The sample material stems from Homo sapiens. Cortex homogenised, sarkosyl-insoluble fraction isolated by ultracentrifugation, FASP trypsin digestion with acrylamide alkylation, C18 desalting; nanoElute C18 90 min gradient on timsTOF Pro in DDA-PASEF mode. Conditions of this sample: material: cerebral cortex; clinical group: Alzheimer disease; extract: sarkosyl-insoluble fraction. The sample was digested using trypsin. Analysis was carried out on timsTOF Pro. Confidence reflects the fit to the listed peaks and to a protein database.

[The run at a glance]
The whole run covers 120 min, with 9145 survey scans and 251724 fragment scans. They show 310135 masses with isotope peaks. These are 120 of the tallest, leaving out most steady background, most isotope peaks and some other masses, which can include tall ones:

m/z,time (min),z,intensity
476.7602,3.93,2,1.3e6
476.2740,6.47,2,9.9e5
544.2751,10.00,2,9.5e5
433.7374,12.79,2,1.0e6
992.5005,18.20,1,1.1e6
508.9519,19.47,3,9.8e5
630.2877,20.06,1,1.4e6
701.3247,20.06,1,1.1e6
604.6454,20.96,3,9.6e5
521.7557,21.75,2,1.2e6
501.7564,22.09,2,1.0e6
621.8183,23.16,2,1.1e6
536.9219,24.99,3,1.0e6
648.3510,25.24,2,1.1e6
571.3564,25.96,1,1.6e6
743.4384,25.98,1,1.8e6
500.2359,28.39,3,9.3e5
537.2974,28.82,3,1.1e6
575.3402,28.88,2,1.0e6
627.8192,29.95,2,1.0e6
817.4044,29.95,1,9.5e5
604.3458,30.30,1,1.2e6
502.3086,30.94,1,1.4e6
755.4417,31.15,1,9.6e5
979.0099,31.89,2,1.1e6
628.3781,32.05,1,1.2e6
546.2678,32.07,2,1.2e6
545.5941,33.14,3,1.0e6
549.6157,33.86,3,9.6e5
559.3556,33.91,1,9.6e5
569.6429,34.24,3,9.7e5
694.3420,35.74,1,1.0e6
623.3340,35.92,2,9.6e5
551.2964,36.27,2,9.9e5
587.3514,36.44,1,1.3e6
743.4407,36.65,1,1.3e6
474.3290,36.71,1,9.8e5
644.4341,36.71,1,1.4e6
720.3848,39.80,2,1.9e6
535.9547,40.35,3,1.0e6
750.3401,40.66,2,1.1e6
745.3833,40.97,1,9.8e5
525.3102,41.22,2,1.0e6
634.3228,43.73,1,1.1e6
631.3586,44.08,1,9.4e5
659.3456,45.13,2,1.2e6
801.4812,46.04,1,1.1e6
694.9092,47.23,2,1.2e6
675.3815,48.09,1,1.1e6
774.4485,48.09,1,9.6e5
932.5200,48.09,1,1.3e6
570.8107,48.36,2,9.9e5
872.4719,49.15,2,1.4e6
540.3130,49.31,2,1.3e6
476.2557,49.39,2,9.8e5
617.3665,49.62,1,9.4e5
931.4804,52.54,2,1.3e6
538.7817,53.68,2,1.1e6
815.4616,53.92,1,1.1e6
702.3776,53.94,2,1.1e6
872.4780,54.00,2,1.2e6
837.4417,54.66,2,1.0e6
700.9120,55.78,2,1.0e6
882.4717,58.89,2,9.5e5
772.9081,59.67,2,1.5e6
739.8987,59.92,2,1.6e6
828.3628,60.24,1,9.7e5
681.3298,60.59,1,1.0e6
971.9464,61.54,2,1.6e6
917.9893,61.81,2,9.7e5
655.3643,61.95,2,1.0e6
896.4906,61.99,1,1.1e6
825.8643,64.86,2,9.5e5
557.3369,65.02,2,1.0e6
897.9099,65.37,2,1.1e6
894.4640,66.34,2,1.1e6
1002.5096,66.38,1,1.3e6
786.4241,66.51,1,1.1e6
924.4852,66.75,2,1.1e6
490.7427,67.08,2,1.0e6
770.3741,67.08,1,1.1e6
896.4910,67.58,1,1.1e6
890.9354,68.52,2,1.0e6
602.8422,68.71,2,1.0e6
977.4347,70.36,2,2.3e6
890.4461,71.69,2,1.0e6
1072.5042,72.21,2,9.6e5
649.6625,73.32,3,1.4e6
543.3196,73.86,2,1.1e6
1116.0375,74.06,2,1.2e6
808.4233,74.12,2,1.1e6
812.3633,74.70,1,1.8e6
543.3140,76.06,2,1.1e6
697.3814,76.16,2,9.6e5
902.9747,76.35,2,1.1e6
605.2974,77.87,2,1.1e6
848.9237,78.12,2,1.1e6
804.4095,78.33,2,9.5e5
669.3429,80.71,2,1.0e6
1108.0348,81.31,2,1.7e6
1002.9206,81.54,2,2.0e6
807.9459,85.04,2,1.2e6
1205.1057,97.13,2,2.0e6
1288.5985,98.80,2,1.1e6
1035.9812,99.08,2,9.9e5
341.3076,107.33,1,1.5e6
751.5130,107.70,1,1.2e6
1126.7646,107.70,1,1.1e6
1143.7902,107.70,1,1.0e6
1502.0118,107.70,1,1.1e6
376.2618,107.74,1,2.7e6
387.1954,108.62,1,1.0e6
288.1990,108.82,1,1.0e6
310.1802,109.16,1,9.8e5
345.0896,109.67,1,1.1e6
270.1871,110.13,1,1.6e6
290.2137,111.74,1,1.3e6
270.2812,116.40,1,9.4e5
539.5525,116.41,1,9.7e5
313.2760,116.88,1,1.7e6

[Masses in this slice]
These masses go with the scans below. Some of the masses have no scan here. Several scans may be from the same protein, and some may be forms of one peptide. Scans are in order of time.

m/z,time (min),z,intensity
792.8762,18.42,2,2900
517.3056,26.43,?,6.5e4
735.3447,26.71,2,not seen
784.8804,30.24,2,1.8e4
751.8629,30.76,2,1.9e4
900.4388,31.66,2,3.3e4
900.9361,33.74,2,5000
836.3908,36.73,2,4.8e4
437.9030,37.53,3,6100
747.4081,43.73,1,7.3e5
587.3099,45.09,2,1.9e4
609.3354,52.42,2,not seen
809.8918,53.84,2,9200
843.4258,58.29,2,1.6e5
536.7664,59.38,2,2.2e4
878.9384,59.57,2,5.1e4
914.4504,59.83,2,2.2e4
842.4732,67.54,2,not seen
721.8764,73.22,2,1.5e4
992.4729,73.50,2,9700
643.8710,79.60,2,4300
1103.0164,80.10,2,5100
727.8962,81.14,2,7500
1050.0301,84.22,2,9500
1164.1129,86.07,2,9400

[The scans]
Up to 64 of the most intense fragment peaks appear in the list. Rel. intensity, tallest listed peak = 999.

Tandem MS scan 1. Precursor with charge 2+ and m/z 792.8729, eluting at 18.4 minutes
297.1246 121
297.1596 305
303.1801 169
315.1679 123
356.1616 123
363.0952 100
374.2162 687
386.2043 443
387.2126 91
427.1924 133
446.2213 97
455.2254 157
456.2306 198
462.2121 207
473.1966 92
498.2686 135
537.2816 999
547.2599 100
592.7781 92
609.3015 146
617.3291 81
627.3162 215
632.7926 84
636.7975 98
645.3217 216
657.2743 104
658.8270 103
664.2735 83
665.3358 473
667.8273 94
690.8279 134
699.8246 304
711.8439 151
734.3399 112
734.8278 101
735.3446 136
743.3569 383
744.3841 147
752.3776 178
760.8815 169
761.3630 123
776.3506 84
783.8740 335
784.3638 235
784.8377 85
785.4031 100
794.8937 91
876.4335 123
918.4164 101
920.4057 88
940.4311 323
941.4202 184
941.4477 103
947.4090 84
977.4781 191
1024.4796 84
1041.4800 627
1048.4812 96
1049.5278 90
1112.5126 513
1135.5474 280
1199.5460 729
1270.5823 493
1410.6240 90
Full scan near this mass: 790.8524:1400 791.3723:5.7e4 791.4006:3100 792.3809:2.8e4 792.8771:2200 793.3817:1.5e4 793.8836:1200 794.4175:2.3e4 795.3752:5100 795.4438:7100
First choice: VSQASATM(ox)QQYAQR (prob. 0.99)
Source protein: Oxidation resistance protein 1 (OXR1, Q8N573)
Fragment annotation: 303.1801 y2 +QR; 374.2162 y3 +A; 537.2816 y4 +Y; 665.3358 y5 +Q; 940.4311 y7 +M(ox)Q; 1041.4800 y8 +T; 1112.5126 y9 +A; 1199.5460 y10 +S; 1270.5823 y11 +A; 699.8246 y12^2+ +Q; 315.1679 b3 +VSQ; 386.2043 b4 +A; 645.3217 b7 +SAT; 920.4057 b9 +M(ox)Q; 1048.4812 b10 +Q; 1410.6240 b13 +YAQ; 876.4335 y7-CH4SO; 462.2121 y7-NH3^2+; 977.4781 y8-CH4SO; 1135.5474 y10-CH4SO; 667.8273 y12-CH4SO^2+; 690.8279 y12-H2O^2+; 734.3399 y13-H2O^2+; 734.8278 y13-NH3^2+; 297.1596 b3-H2O; 455.2254 b5-H2O; 627.3162 b7-H2O; 617.3291 a7; 760.8815 prec-CH4SO^2+; 783.8740 prec-H2O^2+; 784.3638 prec-NH3^2+

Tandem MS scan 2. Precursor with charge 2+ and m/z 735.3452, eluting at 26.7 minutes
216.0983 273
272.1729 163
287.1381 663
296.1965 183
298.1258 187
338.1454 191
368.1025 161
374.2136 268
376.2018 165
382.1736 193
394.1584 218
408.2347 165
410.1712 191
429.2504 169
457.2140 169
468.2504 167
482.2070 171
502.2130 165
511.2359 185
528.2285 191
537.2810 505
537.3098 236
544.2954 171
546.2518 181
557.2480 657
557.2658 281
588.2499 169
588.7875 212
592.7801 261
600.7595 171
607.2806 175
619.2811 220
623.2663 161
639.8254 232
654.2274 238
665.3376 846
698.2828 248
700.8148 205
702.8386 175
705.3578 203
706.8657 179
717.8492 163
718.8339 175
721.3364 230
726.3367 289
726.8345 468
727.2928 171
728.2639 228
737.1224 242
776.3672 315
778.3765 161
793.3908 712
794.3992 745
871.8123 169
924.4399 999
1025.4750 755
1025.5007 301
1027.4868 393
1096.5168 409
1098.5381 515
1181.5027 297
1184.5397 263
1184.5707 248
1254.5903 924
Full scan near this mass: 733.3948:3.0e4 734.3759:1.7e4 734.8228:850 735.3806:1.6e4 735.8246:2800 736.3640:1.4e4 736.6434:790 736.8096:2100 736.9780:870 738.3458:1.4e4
Against scan 1, the neutral mass is about 115.06 Da lighter. The peaks in common include scan 1's y3, y4 and y5.
First choice: SQASATMQQYAQR (prob. 0.99)
Source protein: Oxidation resistance protein 1 (OXR1, Q8N573)
Fragment annotation: 374.2136 y3 +AQR; 537.2810 y4 +Y; 665.3376 y5 +Q; 793.3908 y6 +Q; 924.4399 y7 +M; 1025.4750 y8 +T; 1096.5168 y9 +A; 1254.5903 y11 +AS; 216.0983 b2 +SQ; 287.1381 b3 +A; 546.2518 b6 +SAT; 776.3672 y6-NH3; 619.2811 y11-NH3^2+; 726.3367 prec-H2O^2+; 726.8345 prec-NH3^2+

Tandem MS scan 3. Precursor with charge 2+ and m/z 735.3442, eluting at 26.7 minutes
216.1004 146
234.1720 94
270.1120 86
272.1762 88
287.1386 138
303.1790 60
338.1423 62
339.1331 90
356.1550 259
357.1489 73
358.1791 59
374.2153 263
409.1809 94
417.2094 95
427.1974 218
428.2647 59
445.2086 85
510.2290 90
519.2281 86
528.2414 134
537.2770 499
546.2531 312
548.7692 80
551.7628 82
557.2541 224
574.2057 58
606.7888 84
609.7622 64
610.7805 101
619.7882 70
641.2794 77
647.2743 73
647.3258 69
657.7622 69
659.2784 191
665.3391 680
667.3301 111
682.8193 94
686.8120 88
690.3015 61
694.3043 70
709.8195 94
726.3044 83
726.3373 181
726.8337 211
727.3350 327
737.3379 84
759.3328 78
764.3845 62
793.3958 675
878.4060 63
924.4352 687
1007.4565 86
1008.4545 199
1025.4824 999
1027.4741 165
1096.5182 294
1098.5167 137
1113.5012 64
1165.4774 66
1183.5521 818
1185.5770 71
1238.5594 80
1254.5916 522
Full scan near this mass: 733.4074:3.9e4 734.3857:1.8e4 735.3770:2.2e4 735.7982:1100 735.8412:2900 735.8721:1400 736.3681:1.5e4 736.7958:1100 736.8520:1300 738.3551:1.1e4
Same precursor as scan 2 and at about the same time. The peaks in common include scan 2's y3, y4, y5, y6, y7, y8, y9 and y11.
First choice: SQASATMQQYAQR (prob. 0.99)
Source protein: Oxidation resistance protein 1 (OXR1, Q8N573)
Fragment annotation: 303.1790 y2 +QR; 374.2153 y3 +A; 537.2770 y4 +Y; 665.3391 y5 +Q; 793.3958 y6 +Q; 924.4352 y7 +M; 1025.4824 y8 +T; 1096.5182 y9 +A; 548.7692 y9^2+; 1183.5521 y10 +S; 1254.5916 y11 +A; 216.1004 b2 +SQ; 287.1386 b3 +A; 445.2086 b5 +SA; 546.2531 b6 +T; 1008.4545 y8-NH3; 682.8193 y12-H2O^2+; 270.1120 b3-NH3; 356.1550 b4-H2O; 427.1974 b5-H2O; 528.2414 b6-H2O; 659.2784 b7-H2O; 417.2094 a5; 726.3373 prec-H2O^2+; 726.8337 prec-NH3^2+; 727.3350 prec-NH3^2+ 13C

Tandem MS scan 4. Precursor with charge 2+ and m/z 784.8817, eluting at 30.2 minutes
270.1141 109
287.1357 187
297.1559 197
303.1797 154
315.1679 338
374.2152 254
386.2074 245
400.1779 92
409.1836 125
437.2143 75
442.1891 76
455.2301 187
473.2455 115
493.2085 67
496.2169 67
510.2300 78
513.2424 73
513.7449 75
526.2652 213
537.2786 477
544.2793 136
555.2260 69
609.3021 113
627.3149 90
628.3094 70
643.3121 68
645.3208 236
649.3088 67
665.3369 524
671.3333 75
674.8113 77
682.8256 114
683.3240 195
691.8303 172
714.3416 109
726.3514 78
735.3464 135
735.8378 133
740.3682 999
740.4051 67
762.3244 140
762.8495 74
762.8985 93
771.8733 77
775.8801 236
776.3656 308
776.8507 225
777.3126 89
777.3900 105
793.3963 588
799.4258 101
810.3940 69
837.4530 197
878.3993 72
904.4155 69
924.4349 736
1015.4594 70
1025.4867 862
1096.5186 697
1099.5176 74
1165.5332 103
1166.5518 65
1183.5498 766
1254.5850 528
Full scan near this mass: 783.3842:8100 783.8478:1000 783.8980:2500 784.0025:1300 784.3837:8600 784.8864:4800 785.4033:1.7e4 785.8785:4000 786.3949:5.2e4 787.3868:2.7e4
Against scan 1, this peptide measures about 15.98 Da lighter. Recurring here: that scan's b3, b4, b7, y2, y3, y4 and y5. Moved by the same mass: scan 1's b9 to 904.4155, y7 to 924.4349, y8 to 1025.4867, y9 to 1096.5186, y10 to 1183.5498.
First choice: VSQASATMQQYAQR (prob. 0.99)
Source protein: Oxidation resistance protein 1 (OXR1, Q8N573)
Fragment annotation: 303.1797 y2 +QR; 374.2152 y3 +A; 537.2786 y4 +Y; 665.3369 y5 +Q; 793.3963 y6 +Q; 924.4349 y7 +M; 1025.4867 y8 +T; 513.2424 y8^2+; 1096.5186 y9 +A; 1183.5498 y10 +S; 1254.5850 y11 +A; 691.8303 y12^2+ +Q; 735.3464 y13^2+ +S; 315.1679 b3 +VSQ; 386.2074 b4 +A; 544.2793 b6 +SA; 645.3208 b7 +T; 776.3656 b8 +M; 904.4155 b9 +Q; 1165.5332 y10-H2O; 682.8256 y12-H2O^2+; 683.3240 y12-NH3^2+; 726.3514 y13-H2O^2+; 297.1559 b3-H2O; 455.2301 b5-H2O; 526.2652 b6-H2O; 627.3149 b7-H2O; 1015.4594 b10-NH3; 775.8801 prec-H2O^2+; 287.1357 int SQA; 513.7449 y8^2+ 13C

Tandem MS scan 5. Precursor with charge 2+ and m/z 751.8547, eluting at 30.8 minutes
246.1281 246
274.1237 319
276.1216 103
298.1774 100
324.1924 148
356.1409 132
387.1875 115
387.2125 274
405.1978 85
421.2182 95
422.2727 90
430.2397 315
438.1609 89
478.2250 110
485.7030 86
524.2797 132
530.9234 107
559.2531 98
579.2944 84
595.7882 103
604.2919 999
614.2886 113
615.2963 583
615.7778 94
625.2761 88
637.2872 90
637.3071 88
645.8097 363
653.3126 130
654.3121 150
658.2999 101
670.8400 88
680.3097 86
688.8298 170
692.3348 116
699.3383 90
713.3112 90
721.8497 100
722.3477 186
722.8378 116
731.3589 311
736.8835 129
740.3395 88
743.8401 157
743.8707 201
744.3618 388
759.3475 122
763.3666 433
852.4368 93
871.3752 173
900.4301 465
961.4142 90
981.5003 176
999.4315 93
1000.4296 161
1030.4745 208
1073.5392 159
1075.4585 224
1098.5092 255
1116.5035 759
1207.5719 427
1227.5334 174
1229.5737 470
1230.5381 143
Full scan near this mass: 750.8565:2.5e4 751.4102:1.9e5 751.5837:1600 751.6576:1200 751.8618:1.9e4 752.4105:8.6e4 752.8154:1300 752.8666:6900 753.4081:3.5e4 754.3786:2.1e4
First choice: C(pam)VISEHMQVEEK (prob. 0.99)
Source protein: Gasdermin-E (GSDME, O60443)
Fragment annotation: 405.1978 y3 +EEK; 763.3666 y6 +MQV; 900.4301 y7 +H; 1116.5035 y9 +SE; 1229.5737 y10 +I; 615.2963 y10^2+; 274.1237 b2 +C(pam)V; 387.2125 b3 +I; 740.3395 b6 +SEH; 871.3752 b7 +M; 999.4315 b8 +Q; 1098.5092 b9 +V; 1227.5334 b10 +E; 614.2886 b10^2+; 387.1875 y3-H2O; 246.1281 a2

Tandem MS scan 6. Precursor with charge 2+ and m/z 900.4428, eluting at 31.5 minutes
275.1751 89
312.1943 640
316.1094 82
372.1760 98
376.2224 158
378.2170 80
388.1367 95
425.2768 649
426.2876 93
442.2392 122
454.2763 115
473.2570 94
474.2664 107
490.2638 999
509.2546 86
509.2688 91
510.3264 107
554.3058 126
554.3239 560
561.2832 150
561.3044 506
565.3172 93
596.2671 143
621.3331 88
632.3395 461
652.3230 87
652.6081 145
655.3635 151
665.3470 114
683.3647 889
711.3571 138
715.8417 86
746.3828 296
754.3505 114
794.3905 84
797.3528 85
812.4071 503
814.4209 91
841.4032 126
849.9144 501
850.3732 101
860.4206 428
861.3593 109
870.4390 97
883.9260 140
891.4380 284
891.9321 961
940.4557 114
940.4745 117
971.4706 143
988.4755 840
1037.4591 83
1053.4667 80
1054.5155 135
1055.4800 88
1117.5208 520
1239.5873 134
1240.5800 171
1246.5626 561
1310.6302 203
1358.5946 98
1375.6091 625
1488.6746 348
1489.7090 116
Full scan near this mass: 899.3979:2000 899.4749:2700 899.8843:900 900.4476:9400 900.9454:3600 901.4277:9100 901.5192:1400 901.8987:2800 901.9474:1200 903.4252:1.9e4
First choice: TPIIEEEQNNAANTQK (prob. 0.99)
Source protein: Oxidation resistance protein 1 (OXR1, Q8N573)
Fragment annotation: 275.1751 y2 +QK; 376.2224 y3 +T; 490.2638 y4 +N; 561.3044 y5 +A; 632.3395 y6 +A; 746.3828 y7 +N; 860.4206 y8 +N; 988.4755 y9 +Q; 1117.5208 y10 +E; 1246.5626 y11 +E; 1375.6091 y12 +E; 1488.6746 y13 +I; 849.9144 y15^2+ +PI; 312.1943 b3 +TPI; 425.2768 b4 +I; 554.3239 b5 +E; 683.3647 b6 +E; 812.4071 b7 +E; 940.4557 b8 +Q; 1054.5155 b9 +N; 1239.5873 b11 +NA; 1310.6302 b12 +A; 971.4706 y9-NH3; 1358.5946 y12-NH3; 841.4032 y15-NH3^2+; 665.3470 b6-H2O; 794.3905 b7-H2O; 1037.4591 b9-NH3; 891.4380 prec-H2O^2+; 891.9321 prec-NH3^2+; 372.1760 int IEE; 388.1367 int EEE; 711.3571 int PIIEEE; 1240.5800 b11 13C

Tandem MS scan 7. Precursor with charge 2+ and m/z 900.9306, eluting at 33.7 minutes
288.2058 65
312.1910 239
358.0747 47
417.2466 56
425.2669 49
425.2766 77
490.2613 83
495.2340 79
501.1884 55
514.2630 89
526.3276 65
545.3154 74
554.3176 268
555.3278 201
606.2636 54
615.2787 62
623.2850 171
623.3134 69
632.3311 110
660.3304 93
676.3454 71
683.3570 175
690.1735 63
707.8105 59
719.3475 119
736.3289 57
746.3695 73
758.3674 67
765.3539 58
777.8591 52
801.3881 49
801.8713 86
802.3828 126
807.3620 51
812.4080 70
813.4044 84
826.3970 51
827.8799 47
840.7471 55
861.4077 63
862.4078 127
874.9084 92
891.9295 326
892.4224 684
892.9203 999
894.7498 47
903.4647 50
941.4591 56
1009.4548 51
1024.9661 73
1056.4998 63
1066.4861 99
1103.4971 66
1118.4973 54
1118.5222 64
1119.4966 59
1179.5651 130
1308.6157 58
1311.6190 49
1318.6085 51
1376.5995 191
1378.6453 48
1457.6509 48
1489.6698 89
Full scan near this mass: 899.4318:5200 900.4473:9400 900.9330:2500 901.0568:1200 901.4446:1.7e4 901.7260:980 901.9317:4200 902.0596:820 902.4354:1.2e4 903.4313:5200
Compared with scan 6, this peptide measures about 0.98 Da heavier. Recurring here: that scan's b3, b4, b5, b6, b7, y4, y6 and y7. Moved by the same mass: scan 6's b12 to 1311.6190, y8 to 861.4077, y10 to 1118.4973, y12 to 1376.5995, y13 to 1489.6698.
First choice: TPIIEEEQN(deam)NAANTQK (prob. 0.80); else TPIIEEEQNN(deam)AANTQK (prob. 0.20)
Source protein: Oxidation resistance protein 1 (OXR1, Q8N573)
Fragment annotation (first sequence): 490.2613 y4; 632.3311 y6 +AA; 746.3695 y7 +N; 861.4077 y8 +N(deam); 495.2340 y9^2+ +Q; 1118.4973 y10 +E; 1376.5995 y12 +EE; 1489.6698 y13 +I; 801.8713 y14^2+ +I; 312.1910 b3 +TPI; 425.2766 b4 +I; 554.3176 b5 +E; 683.3570 b6 +E; 812.4080 b7 +E; 1311.6190 b12; 615.2787 y11-H2O^2+; 736.3289 y13-H2O^2+; 891.9295 prec-H2O^2+; 892.4224 prec-NH3^2+; 892.9203 prec-NH3^2+ 13C; 1119.4966 y10 13C

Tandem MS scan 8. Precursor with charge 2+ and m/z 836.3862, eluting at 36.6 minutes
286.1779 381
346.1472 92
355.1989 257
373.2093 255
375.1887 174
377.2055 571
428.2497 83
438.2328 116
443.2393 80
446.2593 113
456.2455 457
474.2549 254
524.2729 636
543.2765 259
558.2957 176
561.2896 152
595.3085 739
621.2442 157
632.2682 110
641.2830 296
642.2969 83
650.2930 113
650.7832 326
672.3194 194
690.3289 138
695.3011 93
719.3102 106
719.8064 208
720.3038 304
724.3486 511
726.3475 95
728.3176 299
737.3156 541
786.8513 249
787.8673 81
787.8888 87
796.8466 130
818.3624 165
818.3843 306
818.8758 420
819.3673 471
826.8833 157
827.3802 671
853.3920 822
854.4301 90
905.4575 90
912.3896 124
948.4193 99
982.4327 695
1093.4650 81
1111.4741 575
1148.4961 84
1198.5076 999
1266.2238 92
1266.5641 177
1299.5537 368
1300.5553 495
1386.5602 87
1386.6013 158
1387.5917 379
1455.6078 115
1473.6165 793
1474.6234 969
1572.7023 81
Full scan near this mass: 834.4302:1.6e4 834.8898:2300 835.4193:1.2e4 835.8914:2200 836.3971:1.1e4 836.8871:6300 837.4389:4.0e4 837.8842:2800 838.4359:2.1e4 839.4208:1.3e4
First choice: VVSSTSEEEEAFTEK (prob. 0.99)
Source protein: Oxidation resistance protein 1 (OXR1, Q8N573)
Fragment annotation: 377.2055 y3 +TEK; 524.2729 y4 +F; 595.3085 y5 +A; 724.3486 y6 +E; 853.3920 y7 +E; 982.4327 y8 +E; 1111.4741 y9 +E; 1198.5076 y10 +S; 1299.5537 y11 +T; 650.2930 y11^2+; 1386.6013 y12 +S; 1473.6165 y13 +S; 737.3156 y13^2+; 1572.7023 y14 +V; 786.8513 y14^2+; 286.1779 b3 +VVS; 373.2093 b4 +S; 474.2549 b5 +T; 561.2896 b6 +S; 690.3289 b7 +E; 819.3673 b8 +E; 948.4193 b9 +E; 1148.4961 b11 +EA; 1093.4650 y9-H2O; 641.2830 y11-H2O^2+; 1455.6078 y13-H2O; 728.3176 y13-H2O^2+; 355.1989 b4-H2O; 456.2455 b5-H2O; 543.2765 b6-H2O; 672.3194 b7-H2O; 446.2593 a5; 827.3802 prec-H2O^2+; 375.1887 int VSST; 1300.5553 y11 13C; 1474.6234 y13 13C

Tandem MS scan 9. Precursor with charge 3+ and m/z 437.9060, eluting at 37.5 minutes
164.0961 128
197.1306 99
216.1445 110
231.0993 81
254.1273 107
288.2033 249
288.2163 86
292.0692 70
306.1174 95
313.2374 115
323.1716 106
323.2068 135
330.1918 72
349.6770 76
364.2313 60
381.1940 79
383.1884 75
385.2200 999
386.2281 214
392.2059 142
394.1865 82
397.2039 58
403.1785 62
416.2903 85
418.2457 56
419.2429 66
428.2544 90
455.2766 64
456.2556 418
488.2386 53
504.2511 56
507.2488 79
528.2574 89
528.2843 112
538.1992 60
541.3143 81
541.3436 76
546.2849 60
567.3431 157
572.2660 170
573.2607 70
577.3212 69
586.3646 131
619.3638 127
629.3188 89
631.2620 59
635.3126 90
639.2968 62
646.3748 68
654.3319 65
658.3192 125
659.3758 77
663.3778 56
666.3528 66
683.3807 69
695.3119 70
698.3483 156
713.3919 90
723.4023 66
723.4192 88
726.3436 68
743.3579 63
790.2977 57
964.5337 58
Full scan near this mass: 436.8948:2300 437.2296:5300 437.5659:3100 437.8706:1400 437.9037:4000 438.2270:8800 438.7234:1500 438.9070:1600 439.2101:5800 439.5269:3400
First choice: RIDALNT(-h2o)EELR (prob. 0.75); else RIDALNTEE(-h2o)LR (prob. 0.05); else RIDALNTE(-h2o)ELR (prob. 0.05)
Source protein: Oxidation resistance protein 1 (OXR1, Q8N573)
Fragment annotation (first sequence): 288.2033 y2 +LR; 546.2849 y4 +EE; 629.3188 y5 +T(-h2o); 743.3579 y6 +N; 385.2200 b3 +RID; 456.2556 b4 +A; 683.3807 b6 +LN; 528.2843 y4-H2O; 726.3436 y6-NH3; 666.3528 b6-NH3; 504.2511 b9-NH3^2+

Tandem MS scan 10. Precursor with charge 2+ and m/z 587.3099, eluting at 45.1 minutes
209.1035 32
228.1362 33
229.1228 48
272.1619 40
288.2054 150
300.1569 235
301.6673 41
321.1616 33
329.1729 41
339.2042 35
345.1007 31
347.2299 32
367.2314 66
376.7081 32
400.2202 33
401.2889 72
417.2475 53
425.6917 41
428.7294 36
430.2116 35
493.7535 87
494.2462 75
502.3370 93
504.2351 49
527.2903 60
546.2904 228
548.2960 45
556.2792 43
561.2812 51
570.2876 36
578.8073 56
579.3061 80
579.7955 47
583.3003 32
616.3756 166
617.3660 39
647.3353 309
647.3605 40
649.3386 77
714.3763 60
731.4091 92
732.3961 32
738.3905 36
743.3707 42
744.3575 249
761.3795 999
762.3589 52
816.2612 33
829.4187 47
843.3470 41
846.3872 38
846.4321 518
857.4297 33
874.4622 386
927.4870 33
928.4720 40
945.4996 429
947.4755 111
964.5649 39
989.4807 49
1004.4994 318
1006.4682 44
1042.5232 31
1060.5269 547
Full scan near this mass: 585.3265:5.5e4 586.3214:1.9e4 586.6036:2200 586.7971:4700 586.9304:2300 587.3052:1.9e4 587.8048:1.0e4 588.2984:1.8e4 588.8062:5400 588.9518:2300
First choice: IDALNTEELR (prob. 0.99)
Source protein: Oxidation resistance protein 1 (OXR1, Q8N573)
Fragment annotation: 288.2054 y2 +LR; 417.2475 y3 +E; 546.2904 y4 +E; 647.3353 y5 +T; 761.3795 y6 +N; 874.4622 y7 +L; 945.4996 y8 +A; 1060.5269 y9 +D; 229.1228 b2 +ID; 300.1569 b3 +A; 527.2903 b5 +LN; 400.2202 y3-NH3; 743.3707 y6-H2O; 744.3575 y6-NH3; 857.4297 y7-NH3; 428.7294 y7-H2O^2+; 927.4870 y8-H2O; 928.4720 y8-NH3; 1042.5232 y9-H2O; 272.1619 a3; 578.8073 prec-NH3^2+; 228.1362 int LN; 579.3061 prec-NH3^2+ 13C

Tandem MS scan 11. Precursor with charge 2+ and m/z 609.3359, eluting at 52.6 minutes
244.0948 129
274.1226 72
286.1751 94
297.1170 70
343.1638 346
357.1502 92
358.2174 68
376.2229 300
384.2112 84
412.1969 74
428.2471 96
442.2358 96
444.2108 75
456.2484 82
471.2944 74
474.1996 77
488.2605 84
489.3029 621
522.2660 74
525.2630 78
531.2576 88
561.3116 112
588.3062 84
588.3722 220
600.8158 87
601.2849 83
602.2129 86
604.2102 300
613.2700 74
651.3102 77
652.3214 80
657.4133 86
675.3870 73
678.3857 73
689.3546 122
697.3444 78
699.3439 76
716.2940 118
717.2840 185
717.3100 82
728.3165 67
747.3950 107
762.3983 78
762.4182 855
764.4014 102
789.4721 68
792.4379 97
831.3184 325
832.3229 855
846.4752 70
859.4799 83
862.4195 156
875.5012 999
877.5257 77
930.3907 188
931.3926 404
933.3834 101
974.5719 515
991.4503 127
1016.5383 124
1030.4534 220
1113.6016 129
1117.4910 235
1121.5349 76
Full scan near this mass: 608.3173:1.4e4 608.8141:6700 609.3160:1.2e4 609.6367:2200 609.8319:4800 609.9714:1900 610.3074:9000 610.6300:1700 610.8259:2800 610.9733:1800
First choice: NEVLC(pam)VLTQK (prob. 0.99)
Source protein: Gasdermin-E (GSDME, O60443)
Fragment annotation: 376.2229 y3 +TQK; 489.3029 y4 +L; 588.3722 y5 +V; 762.4182 y6 +C(pam); 875.5012 y7 +L; 974.5719 y8 +V; 244.0948 b2 +NE; 343.1638 b3 +V; 456.2484 b4 +L; 471.2944 y4-H2O; 286.1751 y5-NH3^2+; 613.2700 b5-NH3; 600.8158 prec-NH3^2+; 274.1226 int C(pam)V

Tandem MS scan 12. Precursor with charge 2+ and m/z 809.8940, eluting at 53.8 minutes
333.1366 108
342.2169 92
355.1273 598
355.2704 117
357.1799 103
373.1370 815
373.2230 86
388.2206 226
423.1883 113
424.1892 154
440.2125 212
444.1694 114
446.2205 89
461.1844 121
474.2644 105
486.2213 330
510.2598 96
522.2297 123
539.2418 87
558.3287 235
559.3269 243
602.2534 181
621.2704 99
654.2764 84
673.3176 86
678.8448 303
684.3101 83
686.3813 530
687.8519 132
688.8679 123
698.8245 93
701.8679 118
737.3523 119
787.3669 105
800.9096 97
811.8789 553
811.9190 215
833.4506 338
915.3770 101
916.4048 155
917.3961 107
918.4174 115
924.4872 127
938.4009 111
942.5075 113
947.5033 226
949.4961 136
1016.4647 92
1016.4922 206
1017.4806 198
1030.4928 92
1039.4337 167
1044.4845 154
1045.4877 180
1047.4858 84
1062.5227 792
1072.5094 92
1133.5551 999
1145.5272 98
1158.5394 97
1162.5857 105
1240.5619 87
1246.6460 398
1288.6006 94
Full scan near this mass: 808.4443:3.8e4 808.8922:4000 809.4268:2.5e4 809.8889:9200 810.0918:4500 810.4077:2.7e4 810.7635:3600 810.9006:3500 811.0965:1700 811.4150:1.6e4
First choice: EDQIADNFQGISGPK (prob. 0.99)
Source protein: Oxidation resistance protein 1 (OXR1, Q8N573)
Fragment annotation: 388.2206 y4; 558.3287 y6 +GI; 686.3813 y7 +Q; 833.4506 y8 +F; 947.5033 y9 +N; 1062.5227 y10 +D; 1133.5551 y11 +A; 1246.6460 y12 +I; 687.8519 y13^2+ +Q; 373.1370 b3 +EDQ; 486.2213 b4 +I; 1045.4877 y10-NH3; 678.8448 y13-H2O^2+; 355.1273 b3-H2O; 539.2418 b5-H2O; 654.2764 b6-H2O; 915.3770 b8-H2O; 357.1799 int DQI

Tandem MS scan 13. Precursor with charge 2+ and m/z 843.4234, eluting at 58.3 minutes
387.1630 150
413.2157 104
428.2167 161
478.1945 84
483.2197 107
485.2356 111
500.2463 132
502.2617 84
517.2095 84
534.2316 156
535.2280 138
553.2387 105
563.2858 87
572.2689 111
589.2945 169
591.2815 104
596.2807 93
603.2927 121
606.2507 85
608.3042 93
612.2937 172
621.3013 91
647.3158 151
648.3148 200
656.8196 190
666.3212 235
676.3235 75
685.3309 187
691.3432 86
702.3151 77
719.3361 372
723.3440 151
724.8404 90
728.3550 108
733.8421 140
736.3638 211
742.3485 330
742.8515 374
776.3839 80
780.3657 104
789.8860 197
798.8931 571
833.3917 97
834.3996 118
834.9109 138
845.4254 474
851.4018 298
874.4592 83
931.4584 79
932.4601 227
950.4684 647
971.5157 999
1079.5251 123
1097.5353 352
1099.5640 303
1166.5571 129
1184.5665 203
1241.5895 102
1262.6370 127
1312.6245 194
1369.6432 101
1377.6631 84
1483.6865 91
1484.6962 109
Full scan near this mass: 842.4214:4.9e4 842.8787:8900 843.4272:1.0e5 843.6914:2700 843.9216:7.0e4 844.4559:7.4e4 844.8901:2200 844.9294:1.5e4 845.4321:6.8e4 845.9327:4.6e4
First choice: EQASHLGGAVFSGAGNIA (prob. 0.99)
Source protein: Beta-synuclein (SNCB, Q16143)
Fragment annotation: 502.2617 y6; 589.2945 y7 +S; 736.3638 y8 +F; 553.2387 b5; 666.3212 b6 +L; 723.3440 b7 +G; 780.3657 b8 +G; 851.4018 b9 +A; 950.4684 b10 +V; 1097.5353 b11 +F; 1184.5665 b12 +S; 1241.5895 b13 +G; 621.3013 b13^2+; 1312.6245 b14 +A; 656.8196 b14^2+; 1369.6432 b15 +G; 685.3309 b15^2+; 1483.6865 b16 +N; 742.3485 b16^2+; 798.8931 b17^2+ +I; 428.2167 y5-NH3; 485.2356 y6-NH3; 572.2689 y7-NH3; 719.3361 y8-NH3; 535.2280 b5-H2O; 648.3148 b6-H2O; 833.3917 b9-H2O; 932.4601 b10-H2O; 1079.5251 b11-H2O; 1166.5571 b12-H2O; 612.2937 b13-H2O^2+; 676.3235 b15-H2O^2+; 733.8421 b16-NH3^2+; 789.8860 b17-H2O^2+; 834.3996 prec-H2O^2+; 834.9109 prec-NH3^2+; 742.8515 b16^2+ 13C; 1484.6962 b16 13C

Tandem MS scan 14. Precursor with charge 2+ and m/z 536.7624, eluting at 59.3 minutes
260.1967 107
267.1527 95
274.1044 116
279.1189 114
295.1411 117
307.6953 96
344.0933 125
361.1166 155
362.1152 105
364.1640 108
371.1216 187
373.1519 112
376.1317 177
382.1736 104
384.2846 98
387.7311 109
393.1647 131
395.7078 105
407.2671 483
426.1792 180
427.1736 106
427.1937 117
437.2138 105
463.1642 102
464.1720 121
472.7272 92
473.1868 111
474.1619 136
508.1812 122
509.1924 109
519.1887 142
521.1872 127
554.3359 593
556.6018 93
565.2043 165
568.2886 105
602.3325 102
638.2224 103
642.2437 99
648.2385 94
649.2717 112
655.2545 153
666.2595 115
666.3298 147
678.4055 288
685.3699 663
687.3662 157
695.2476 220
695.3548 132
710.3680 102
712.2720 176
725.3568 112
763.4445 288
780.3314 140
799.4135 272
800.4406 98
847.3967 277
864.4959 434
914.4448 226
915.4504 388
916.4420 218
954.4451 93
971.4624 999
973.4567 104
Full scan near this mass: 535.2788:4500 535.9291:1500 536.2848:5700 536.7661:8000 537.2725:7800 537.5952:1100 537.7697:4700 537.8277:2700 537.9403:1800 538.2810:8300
First choice: TGDNMFFIK (prob. 0.99)
Source protein: Oxidation resistance protein 1 (OXR1, Q8N573)
Fragment annotation: 260.1967 y2 +IK; 407.2671 y3 +F; 554.3359 y4 +F; 685.3699 y5 +M; 799.4135 y6 +N; 914.4448 y7 +D; 971.4624 y8 +G; 274.1044 b3 +TGD; 519.1887 b5 +NM; 666.2595 b6 +F; 954.4451 y8-NH3; 371.1216 b4-NH3; 648.2385 b6-H2O; 361.1166 int DNM

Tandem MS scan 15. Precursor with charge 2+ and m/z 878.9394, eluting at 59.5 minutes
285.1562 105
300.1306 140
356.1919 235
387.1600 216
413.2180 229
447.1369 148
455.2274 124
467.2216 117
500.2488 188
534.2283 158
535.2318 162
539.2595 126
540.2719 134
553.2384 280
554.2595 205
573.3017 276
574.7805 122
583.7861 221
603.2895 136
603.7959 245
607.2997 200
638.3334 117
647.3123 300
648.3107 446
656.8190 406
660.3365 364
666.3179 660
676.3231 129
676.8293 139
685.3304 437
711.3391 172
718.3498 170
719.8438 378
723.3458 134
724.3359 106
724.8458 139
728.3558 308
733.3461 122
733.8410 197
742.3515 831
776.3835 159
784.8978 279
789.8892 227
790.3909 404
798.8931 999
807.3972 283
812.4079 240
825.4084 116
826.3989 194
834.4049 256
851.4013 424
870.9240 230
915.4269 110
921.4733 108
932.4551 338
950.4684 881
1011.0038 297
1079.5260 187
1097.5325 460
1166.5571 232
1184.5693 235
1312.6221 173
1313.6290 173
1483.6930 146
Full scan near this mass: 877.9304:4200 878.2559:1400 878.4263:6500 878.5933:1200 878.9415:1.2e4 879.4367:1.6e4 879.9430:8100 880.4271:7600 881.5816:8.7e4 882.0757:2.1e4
Against scan 13, the neutral mass is about 71.03 Da heavier. Shared peaks include that scan's b11, b12, b14, b14^2+, b15^2+, b16, b16^2+ and b17^2+. Moved by the same mass: that scan's y6 to 573.3017 (y7 here), y7 to 660.3365 (y8 here), y8 to 807.3972 (y9 here).
First choice: EQASHLGGAVFSGAGNIAA (prob. 0.99)
Source protein: Beta-synuclein (SNCB, Q16143)
Fragment annotation: 573.3017 y7; 660.3365 y8 +S; 807.3972 y9 +F; 553.2384 b5; 666.3179 b6 +L; 723.3458 b7 +G; 851.4013 b9 +GA; 950.4684 b10 +V; 1097.5325 b11 +F; 1184.5693 b12 +S; 1312.6221 b14 +GA; 656.8190 b14^2+; 685.3304 b15^2+ +G; 1483.6930 b16 +N; 742.3515 b16^2+; 798.8931 b17^2+ +I; 834.4049 b18^2+ +A; 535.2318 b5-H2O; 648.3107 b6-H2O; 932.4551 b10-H2O; 467.2216 b10-NH3^2+; 1079.5260 b11-H2O; 540.2719 b11-H2O^2+; 1166.5571 b12-H2O; 583.7861 b12-H2O^2+; 676.3231 b15-H2O^2+; 733.3461 b16-H2O^2+; 733.8410 b16-NH3^2+; 789.8892 b17-H2O^2+; 790.3909 b17-NH3^2+; 825.4084 b18-H2O^2+; 285.1562 int GNI; 300.1306 int GAGN; 356.1919 int AGNI; 676.8293 b15-H2O^2+ 13C; 1313.6290 b14 13C

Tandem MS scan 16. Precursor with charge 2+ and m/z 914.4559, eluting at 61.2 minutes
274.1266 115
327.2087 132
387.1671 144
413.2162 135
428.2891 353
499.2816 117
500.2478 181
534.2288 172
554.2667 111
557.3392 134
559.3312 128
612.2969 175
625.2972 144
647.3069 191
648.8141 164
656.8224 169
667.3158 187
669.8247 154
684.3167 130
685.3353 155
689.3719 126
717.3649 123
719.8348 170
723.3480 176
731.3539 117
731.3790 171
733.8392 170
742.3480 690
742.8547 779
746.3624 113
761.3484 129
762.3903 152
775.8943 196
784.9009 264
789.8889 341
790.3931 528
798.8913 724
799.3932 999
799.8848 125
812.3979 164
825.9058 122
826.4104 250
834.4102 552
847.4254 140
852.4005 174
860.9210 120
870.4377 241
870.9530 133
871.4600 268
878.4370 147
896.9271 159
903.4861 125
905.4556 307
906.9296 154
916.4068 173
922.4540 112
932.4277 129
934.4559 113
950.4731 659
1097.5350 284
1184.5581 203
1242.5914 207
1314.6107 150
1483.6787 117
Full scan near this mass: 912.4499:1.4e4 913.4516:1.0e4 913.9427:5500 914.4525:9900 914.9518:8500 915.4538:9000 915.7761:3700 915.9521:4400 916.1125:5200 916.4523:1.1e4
Relative to scan 15, the neutral mass is about 71.03 Da heavier. The peaks in common include scan 15's b11, b12, b14^2+, b15^2+, b16, b16^2+, b17^2+ and b18^2+. Moved by the same mass: scan 15's y8 to 731.3790 (y9 here), y9 to 878.4370 (y10 here).
First choice: EQASHLGGAVFSGAGNIAAA (prob. 0.90)
Source protein: Beta-synuclein (SNCB, Q16143)
Fragment annotation: 731.3790 y9; 878.4370 y10 +F; 723.3480 b7; 950.4731 b10 +GAV; 1097.5350 b11 +F; 1184.5581 b12 +S; 656.8224 b14^2+ +GA; 685.3353 b15^2+ +G; 1483.6787 b16 +N; 742.3480 b16^2+; 798.8913 b17^2+ +I; 834.4102 b18^2+ +A; 612.2969 b13-H2O^2+; 733.8392 b16-NH3^2+; 789.8889 b17-H2O^2+; 790.3931 b17-NH3^2+; 825.9058 b18-NH3^2+; 860.9210 b19-H2O^2+; 905.4556 prec-H2O^2+; 742.8547 b16^2+ 13C; 799.3932 b17^2+ 13C

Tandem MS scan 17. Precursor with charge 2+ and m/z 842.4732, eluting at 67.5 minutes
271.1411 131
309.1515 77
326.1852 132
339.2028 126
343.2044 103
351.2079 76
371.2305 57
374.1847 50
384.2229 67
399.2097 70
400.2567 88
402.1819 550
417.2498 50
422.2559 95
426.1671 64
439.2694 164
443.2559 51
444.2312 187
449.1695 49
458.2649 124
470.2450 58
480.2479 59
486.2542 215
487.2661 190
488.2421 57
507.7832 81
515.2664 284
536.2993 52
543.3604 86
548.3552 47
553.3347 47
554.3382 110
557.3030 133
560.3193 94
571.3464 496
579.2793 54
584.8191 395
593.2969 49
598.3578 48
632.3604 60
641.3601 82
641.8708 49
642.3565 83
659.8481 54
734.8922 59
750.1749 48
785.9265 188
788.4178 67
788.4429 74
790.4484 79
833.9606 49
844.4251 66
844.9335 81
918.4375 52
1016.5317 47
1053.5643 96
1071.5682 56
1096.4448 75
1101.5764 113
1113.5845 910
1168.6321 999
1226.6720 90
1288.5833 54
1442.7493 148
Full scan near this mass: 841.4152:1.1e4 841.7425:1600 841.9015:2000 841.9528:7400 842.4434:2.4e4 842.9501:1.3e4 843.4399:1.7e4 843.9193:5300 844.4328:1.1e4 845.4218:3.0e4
First choice: IKESLPIDIDQLSGR (prob. 0.99)
Source protein: Oxidation resistance protein 1 (OXR1, Q8N573)
Fragment annotation: 560.3193 y5; 788.4178 y7 +ID; 1016.5317 y9 +ID; 1113.5845 y10 +P; 557.3030 y10^2+; 1226.6720 y11 +L; 1442.7493 y13 +ES; 785.9265 y14^2+ +K; 371.2305 b3 +IKE; 458.2649 b4 +S; 571.3464 b5 +L; 553.3347 b5-H2O; 833.9606 prec-NH3^2+
Likely also present: GAAAMIPGPQTVATEIR (2+), giving 271.1411 b4; 402.1819 b5; 515.2664 b6; 1168.6321 y11

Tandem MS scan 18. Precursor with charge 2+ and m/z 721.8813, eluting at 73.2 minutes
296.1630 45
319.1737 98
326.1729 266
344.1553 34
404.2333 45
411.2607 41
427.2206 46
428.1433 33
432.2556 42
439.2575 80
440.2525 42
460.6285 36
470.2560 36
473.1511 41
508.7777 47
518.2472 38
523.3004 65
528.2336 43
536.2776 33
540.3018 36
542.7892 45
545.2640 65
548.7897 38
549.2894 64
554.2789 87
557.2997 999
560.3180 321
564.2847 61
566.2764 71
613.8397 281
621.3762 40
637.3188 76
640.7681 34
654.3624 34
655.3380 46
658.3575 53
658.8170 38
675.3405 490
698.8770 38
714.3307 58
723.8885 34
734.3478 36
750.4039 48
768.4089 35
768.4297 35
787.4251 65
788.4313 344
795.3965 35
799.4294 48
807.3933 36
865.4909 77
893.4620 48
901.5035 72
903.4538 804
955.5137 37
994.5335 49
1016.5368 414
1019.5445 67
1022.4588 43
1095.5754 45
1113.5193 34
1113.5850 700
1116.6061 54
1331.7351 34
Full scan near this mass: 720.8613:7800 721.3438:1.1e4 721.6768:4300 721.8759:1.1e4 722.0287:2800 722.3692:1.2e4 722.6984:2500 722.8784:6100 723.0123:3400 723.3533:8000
Against scan 17, the neutral mass is about 241.18 Da lighter. Recurring here: that scan's y5, y7, y9, y10 and y10^2+.
First choice: ESLPIDIDQLSGR (prob. 0.99)
Source protein: Oxidation resistance protein 1 (OXR1, Q8N573)
Fragment annotation: 319.1737 y3 +SGR; 432.2556 y4 +L; 560.3180 y5 +Q; 675.3405 y6 +D; 788.4313 y7 +I; 903.4538 y8 +D; 1016.5368 y9 +I; 508.7777 y9^2+; 1113.5850 y10 +P; 557.2997 y10^2+; 613.8397 y11^2+ +L; 427.2206 b4; 540.3018 b5 +I; 655.3380 b6 +D; 768.4089 b7 +I; 1095.5754 y10-H2O; 548.7897 y10-NH3^2+; 637.3188 b6-H2O; 750.4039 b7-H2O; 326.1729 int PID; 411.2607 int SLPI; 439.2575 int LPID; 554.2789 int PIDID

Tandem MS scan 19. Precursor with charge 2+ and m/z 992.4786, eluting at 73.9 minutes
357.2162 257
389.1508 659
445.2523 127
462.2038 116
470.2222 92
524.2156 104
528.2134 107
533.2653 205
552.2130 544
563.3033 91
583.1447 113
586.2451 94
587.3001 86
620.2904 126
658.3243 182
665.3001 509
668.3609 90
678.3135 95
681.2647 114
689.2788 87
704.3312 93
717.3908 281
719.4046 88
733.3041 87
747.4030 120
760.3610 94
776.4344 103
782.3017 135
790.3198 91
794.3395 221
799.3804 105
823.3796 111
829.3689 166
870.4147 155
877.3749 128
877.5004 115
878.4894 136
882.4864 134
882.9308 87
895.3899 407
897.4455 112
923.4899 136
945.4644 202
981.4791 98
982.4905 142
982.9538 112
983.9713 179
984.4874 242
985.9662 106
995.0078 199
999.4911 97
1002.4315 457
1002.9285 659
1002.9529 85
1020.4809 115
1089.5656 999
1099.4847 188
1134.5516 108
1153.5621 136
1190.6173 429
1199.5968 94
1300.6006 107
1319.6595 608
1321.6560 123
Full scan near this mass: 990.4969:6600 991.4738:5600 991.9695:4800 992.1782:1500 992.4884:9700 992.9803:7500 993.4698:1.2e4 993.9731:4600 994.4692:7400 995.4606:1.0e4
First choice: C(pam)DVYIETPDTGGVFIAGR (prob. 0.90)
Source protein: Galactocerebrosidase (GALC, P54803)
Fragment annotation: 776.4344 y8; 877.5004 y9 +T; 1089.5656 y11 +PD; 1190.6173 y12 +T; 1319.6595 y13 +E; 389.1508 b3 +C(pam)DV; 552.2130 b4 +Y; 665.3001 b5 +I; 794.3395 b6 +E; 895.3899 b7 +T; 587.3001 y12-NH3^2+; 877.3749 b7-H2O; 524.2156 a4; 983.9713 prec-NH3^2+

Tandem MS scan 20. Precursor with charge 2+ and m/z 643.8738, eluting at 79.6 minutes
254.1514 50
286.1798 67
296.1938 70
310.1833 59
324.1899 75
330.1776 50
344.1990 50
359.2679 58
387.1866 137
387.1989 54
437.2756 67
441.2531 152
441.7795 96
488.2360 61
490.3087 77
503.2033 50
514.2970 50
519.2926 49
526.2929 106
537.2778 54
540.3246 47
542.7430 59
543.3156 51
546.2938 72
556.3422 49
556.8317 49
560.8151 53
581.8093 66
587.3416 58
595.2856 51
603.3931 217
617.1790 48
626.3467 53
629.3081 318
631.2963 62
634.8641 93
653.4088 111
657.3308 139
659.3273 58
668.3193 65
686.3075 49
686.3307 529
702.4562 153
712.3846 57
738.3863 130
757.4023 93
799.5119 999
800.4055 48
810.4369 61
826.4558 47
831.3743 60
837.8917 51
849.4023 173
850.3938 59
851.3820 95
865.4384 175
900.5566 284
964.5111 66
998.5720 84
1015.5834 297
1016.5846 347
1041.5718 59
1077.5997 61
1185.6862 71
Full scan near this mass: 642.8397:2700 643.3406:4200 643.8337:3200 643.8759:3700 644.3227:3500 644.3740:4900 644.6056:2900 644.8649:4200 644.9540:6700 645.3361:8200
First choice: TGLDTPVLMVIK (prob. 0.99)
Source protein: Oxidation resistance protein 1 (OXR1, Q8N573)
Fragment annotation: 359.2679 y3 +VIK; 490.3087 y4 +M; 603.3931 y5 +L; 702.4562 y6 +V; 799.5119 y7 +P; 900.5566 y8 +T; 1015.5834 y9 +D; 1185.6862 y11 +GL; 387.1866 b4; 488.2360 b5 +T; 441.7795 y8-H2O^2+; 998.5720 y9-NH3; 254.1514 b3-H2O; 634.8641 prec-H2O^2+; 344.1990 int VLM; 441.2531 int PVLM; 540.3246 int PVLMV; 653.4088 int PVLMVI; 1016.5846 y9 13C

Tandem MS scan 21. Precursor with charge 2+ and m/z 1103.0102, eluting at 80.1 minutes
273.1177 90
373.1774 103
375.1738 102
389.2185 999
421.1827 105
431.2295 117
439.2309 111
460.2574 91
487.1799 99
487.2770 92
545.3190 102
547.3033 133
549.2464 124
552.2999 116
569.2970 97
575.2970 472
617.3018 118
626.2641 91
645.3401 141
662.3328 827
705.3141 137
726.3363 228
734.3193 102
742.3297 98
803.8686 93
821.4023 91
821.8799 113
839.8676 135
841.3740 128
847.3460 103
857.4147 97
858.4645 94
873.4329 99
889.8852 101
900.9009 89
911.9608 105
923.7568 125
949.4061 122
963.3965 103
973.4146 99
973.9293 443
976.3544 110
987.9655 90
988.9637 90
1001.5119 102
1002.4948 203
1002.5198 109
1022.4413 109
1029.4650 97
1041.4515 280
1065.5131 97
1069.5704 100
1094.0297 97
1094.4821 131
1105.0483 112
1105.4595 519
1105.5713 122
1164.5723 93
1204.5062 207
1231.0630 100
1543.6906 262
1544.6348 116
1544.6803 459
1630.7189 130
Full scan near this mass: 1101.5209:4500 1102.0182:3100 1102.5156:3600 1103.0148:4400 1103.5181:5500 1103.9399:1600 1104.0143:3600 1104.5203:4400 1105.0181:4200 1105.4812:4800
First choice: FIQWSPEIYAEDTGEYTR (prob. 0.99)
Source protein: Oxidation resistance protein 1 (OXR1, Q8N573)
Fragment annotation: 439.2309 y3 +YTR; 726.3363 y6 +TGE; 841.3740 y7 +D; 1041.4515 y9 +AE; 1204.5062 y10 +Y; 1543.6906 y13 +PEI; 1630.7189 y14 +S; 1029.4650 y17^2+ +IQW; 389.2185 b3 +FIQ; 575.2970 b4 +W; 662.3328 b5 +S; 1001.5119 b8 +PEI; 1164.5723 b9 +Y; 547.3033 a4; 1094.4821 prec-NH3^2+; 1002.5198 b8 13C

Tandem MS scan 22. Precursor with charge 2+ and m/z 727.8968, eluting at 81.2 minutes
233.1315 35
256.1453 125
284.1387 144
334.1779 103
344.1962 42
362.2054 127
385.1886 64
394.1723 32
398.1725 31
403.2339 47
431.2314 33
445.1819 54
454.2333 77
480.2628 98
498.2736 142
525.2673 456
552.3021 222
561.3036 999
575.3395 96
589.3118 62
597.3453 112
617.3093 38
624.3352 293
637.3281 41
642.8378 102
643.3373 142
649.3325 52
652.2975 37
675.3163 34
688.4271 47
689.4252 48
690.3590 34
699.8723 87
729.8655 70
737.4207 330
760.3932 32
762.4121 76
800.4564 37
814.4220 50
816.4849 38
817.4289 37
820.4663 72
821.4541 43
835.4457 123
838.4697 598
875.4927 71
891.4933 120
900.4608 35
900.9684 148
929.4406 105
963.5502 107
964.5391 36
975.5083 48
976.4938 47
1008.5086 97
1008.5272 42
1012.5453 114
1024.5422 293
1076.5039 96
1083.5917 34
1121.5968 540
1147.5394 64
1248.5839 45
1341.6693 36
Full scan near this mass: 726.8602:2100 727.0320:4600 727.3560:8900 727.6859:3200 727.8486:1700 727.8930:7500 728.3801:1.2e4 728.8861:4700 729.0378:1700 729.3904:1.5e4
First choice: IGYPWTLVYGTGK (prob. 0.99)
Source protein: Oxidation resistance protein 1 (OXR1, Q8N573)
Fragment annotation: 362.2054 y4; 525.2673 y5 +Y; 624.3352 y6 +V; 737.4207 y7 +L; 838.4697 y8 +T; 1024.5422 y9 +W; 1121.5968 y10 +P; 561.3036 y10^2+; 642.8378 y11^2+ +Y; 1341.6693 y12 +G; 334.1779 b3 +IGY; 431.2314 b4 +P; 617.3093 b5 +W; 344.1962 y4-H2O; 820.4663 y8-H2O; 821.4541 y8-NH3; 552.3021 y10-H2O^2+; 403.2339 a4; 589.3118 a5; 256.1453 int PW-CO; 284.1387 int PW; 385.1886 int PWT; 498.2736 int PWTL; 643.3373 y11^2+ 13C

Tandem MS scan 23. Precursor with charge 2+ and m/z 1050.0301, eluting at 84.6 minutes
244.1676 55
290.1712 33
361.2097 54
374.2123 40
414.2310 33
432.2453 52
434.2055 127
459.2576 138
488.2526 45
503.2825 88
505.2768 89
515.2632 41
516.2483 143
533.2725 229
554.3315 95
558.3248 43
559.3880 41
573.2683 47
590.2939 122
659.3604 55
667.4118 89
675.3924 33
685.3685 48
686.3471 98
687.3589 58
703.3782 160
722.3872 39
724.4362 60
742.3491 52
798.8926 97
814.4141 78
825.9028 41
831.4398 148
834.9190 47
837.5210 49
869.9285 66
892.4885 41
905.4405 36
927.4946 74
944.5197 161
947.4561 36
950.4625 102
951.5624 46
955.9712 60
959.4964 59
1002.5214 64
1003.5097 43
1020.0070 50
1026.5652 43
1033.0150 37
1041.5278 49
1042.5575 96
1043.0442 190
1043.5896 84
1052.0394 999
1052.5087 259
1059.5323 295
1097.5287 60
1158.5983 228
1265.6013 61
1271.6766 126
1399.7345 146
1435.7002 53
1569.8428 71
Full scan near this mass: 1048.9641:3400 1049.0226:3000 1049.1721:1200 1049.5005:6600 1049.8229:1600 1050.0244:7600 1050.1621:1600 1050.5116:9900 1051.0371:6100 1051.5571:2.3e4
Against scan 16, the neutral mass is about 271.15 Da heavier. Recurring here: scan 16's b10, b11, b16^2+ and b17^2+. Shifted by that mass: scan 16's y9 to 1002.5214 (y12 here).
First choice: EQASHLGGAVFSGAGNIAAATGL (prob. 0.90)
Source protein: Beta-synuclein (SNCB, Q16143)
Fragment annotation: 290.1712 y3 +TGL; 361.2097 y4 +A; 432.2453 y5 +A; 503.2825 y6 +A; 1002.5214 y12; 950.4625 b10; 1097.5287 b11 +F; 742.3491 b16^2+; 798.8926 b17^2+ +I; 869.9285 b19^2+ +AA; 905.4405 b20^2+ +A; 955.9712 b21^2+ +T; 414.2310 y5-H2O; 825.9028 b18-NH3^2+; 947.4561 b21-NH3^2+

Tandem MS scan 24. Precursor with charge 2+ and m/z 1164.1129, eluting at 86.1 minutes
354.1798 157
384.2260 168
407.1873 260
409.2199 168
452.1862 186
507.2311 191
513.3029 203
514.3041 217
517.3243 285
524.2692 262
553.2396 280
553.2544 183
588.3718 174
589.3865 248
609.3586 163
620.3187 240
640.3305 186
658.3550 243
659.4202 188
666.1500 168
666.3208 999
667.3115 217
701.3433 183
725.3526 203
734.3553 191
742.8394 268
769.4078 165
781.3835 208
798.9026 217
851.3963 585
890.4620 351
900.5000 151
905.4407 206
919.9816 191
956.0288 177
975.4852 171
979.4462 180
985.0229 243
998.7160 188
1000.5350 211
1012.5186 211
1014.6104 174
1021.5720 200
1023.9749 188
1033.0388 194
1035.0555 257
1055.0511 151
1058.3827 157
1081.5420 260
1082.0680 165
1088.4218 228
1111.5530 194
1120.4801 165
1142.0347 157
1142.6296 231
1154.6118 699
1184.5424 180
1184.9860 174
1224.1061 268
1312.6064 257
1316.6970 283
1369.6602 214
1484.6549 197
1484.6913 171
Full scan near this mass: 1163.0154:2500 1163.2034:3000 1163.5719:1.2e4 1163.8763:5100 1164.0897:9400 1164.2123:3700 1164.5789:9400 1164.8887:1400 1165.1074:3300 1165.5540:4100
First choice: EQASHLGGAVFSGAGNIAAATGLVK isolated at M+1 (prob. 0.25)
Source protein: Beta-synuclein (SNCB, Q16143), if the peptide is right
Fragment annotation: 517.3243 y5; 588.3718 y6 +A; 659.4202 y7 +A; 1014.6104 y11; 956.0288 y21^2+; 1035.0555 y23^2+ +AS; 553.2396 b5; 666.3208 b6 +L; 851.3963 b9 +GGA; 1312.6064 b14; 1369.6602 b15 +G; 798.9026 b17^2+ +NI; 905.4407 b20^2+ +AAA; 975.4852 b22-H2O^2+; 1081.5420 b24-H2O^2+; 1154.6118 prec-H2O^2+; 409.2199 int ASHL

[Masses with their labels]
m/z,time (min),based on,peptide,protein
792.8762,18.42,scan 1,VSQASATM(ox)QQYAQR,OXR1
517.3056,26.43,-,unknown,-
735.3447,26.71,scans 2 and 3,SQASATMQQYAQR,OXR1
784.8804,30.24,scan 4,VSQASATMQQYAQR,OXR1
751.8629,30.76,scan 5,C(pam)VISEHMQVEEK,GSDME
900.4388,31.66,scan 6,TPIIEEEQNNAANTQK,OXR1
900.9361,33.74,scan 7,TPIIEEEQN(deam)NAANTQK (site uncertain),OXR1
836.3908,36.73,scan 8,VVSSTSEEEEAFTEK,OXR1
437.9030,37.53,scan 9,RIDALNT(-h2o)EELR (site uncertain),OXR1
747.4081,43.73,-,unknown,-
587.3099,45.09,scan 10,IDALNTEELR,OXR1
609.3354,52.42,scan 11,NEVLC(pam)VLTQK,GSDME
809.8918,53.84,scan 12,EDQIADNFQGISGPK,OXR1
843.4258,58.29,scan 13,EQASHLGGAVFSGAGNIA,SNCB
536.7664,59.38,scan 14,TGDNMFFIK,OXR1
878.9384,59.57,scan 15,EQASHLGGAVFSGAGNIAA,SNCB
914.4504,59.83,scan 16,EQASHLGGAVFSGAGNIAAA,SNCB
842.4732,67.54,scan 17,IKESLPIDIDQLSGR,OXR1
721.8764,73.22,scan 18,ESLPIDIDQLSGR,OXR1
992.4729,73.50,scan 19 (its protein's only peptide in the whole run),C(pam)DVYIETPDTGGVFIAGR,GALC (rests on one peptide)
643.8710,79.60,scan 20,TGLDTPVLMVIK,OXR1
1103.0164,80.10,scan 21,FIQWSPEIYAEDTGEYTR,OXR1
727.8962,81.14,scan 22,IGYPWTLVYGTGK,OXR1
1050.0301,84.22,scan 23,EQASHLGGAVFSGAGNIAAATGL,SNCB
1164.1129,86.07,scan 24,EQASHLGGAVFSGAGNIAAATGLVK isolated at M+1 (only a guess),"SNCB, if the peptide is right"

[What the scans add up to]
- Scans 1, 2, 3, 4, 6, 7, 8, 9, 10, 12, 14, 17, 18, 20, 21 and 22: 13 peptides of Oxidation resistance protein 1 (OXR1, Q8N573). These scans cover residues 45-60, 199-213, 282-296, 424-438, 572-585, 607-624, 663-673, 732-744, 757-768 and 810-818 of its 874 residues.
- Scans 5 and 11: 2 peptides of Gasdermin-E (GSDME, O60443). These scans cover residues 152-161 and 168-179 of its 496 residues.
- Scans 13, 15, 16 and 23: 4 peptides of Beta-synuclein (SNCB, Q16143). These scans cover residues 61-83 of its 134 residues. Scan 24 may belong here too.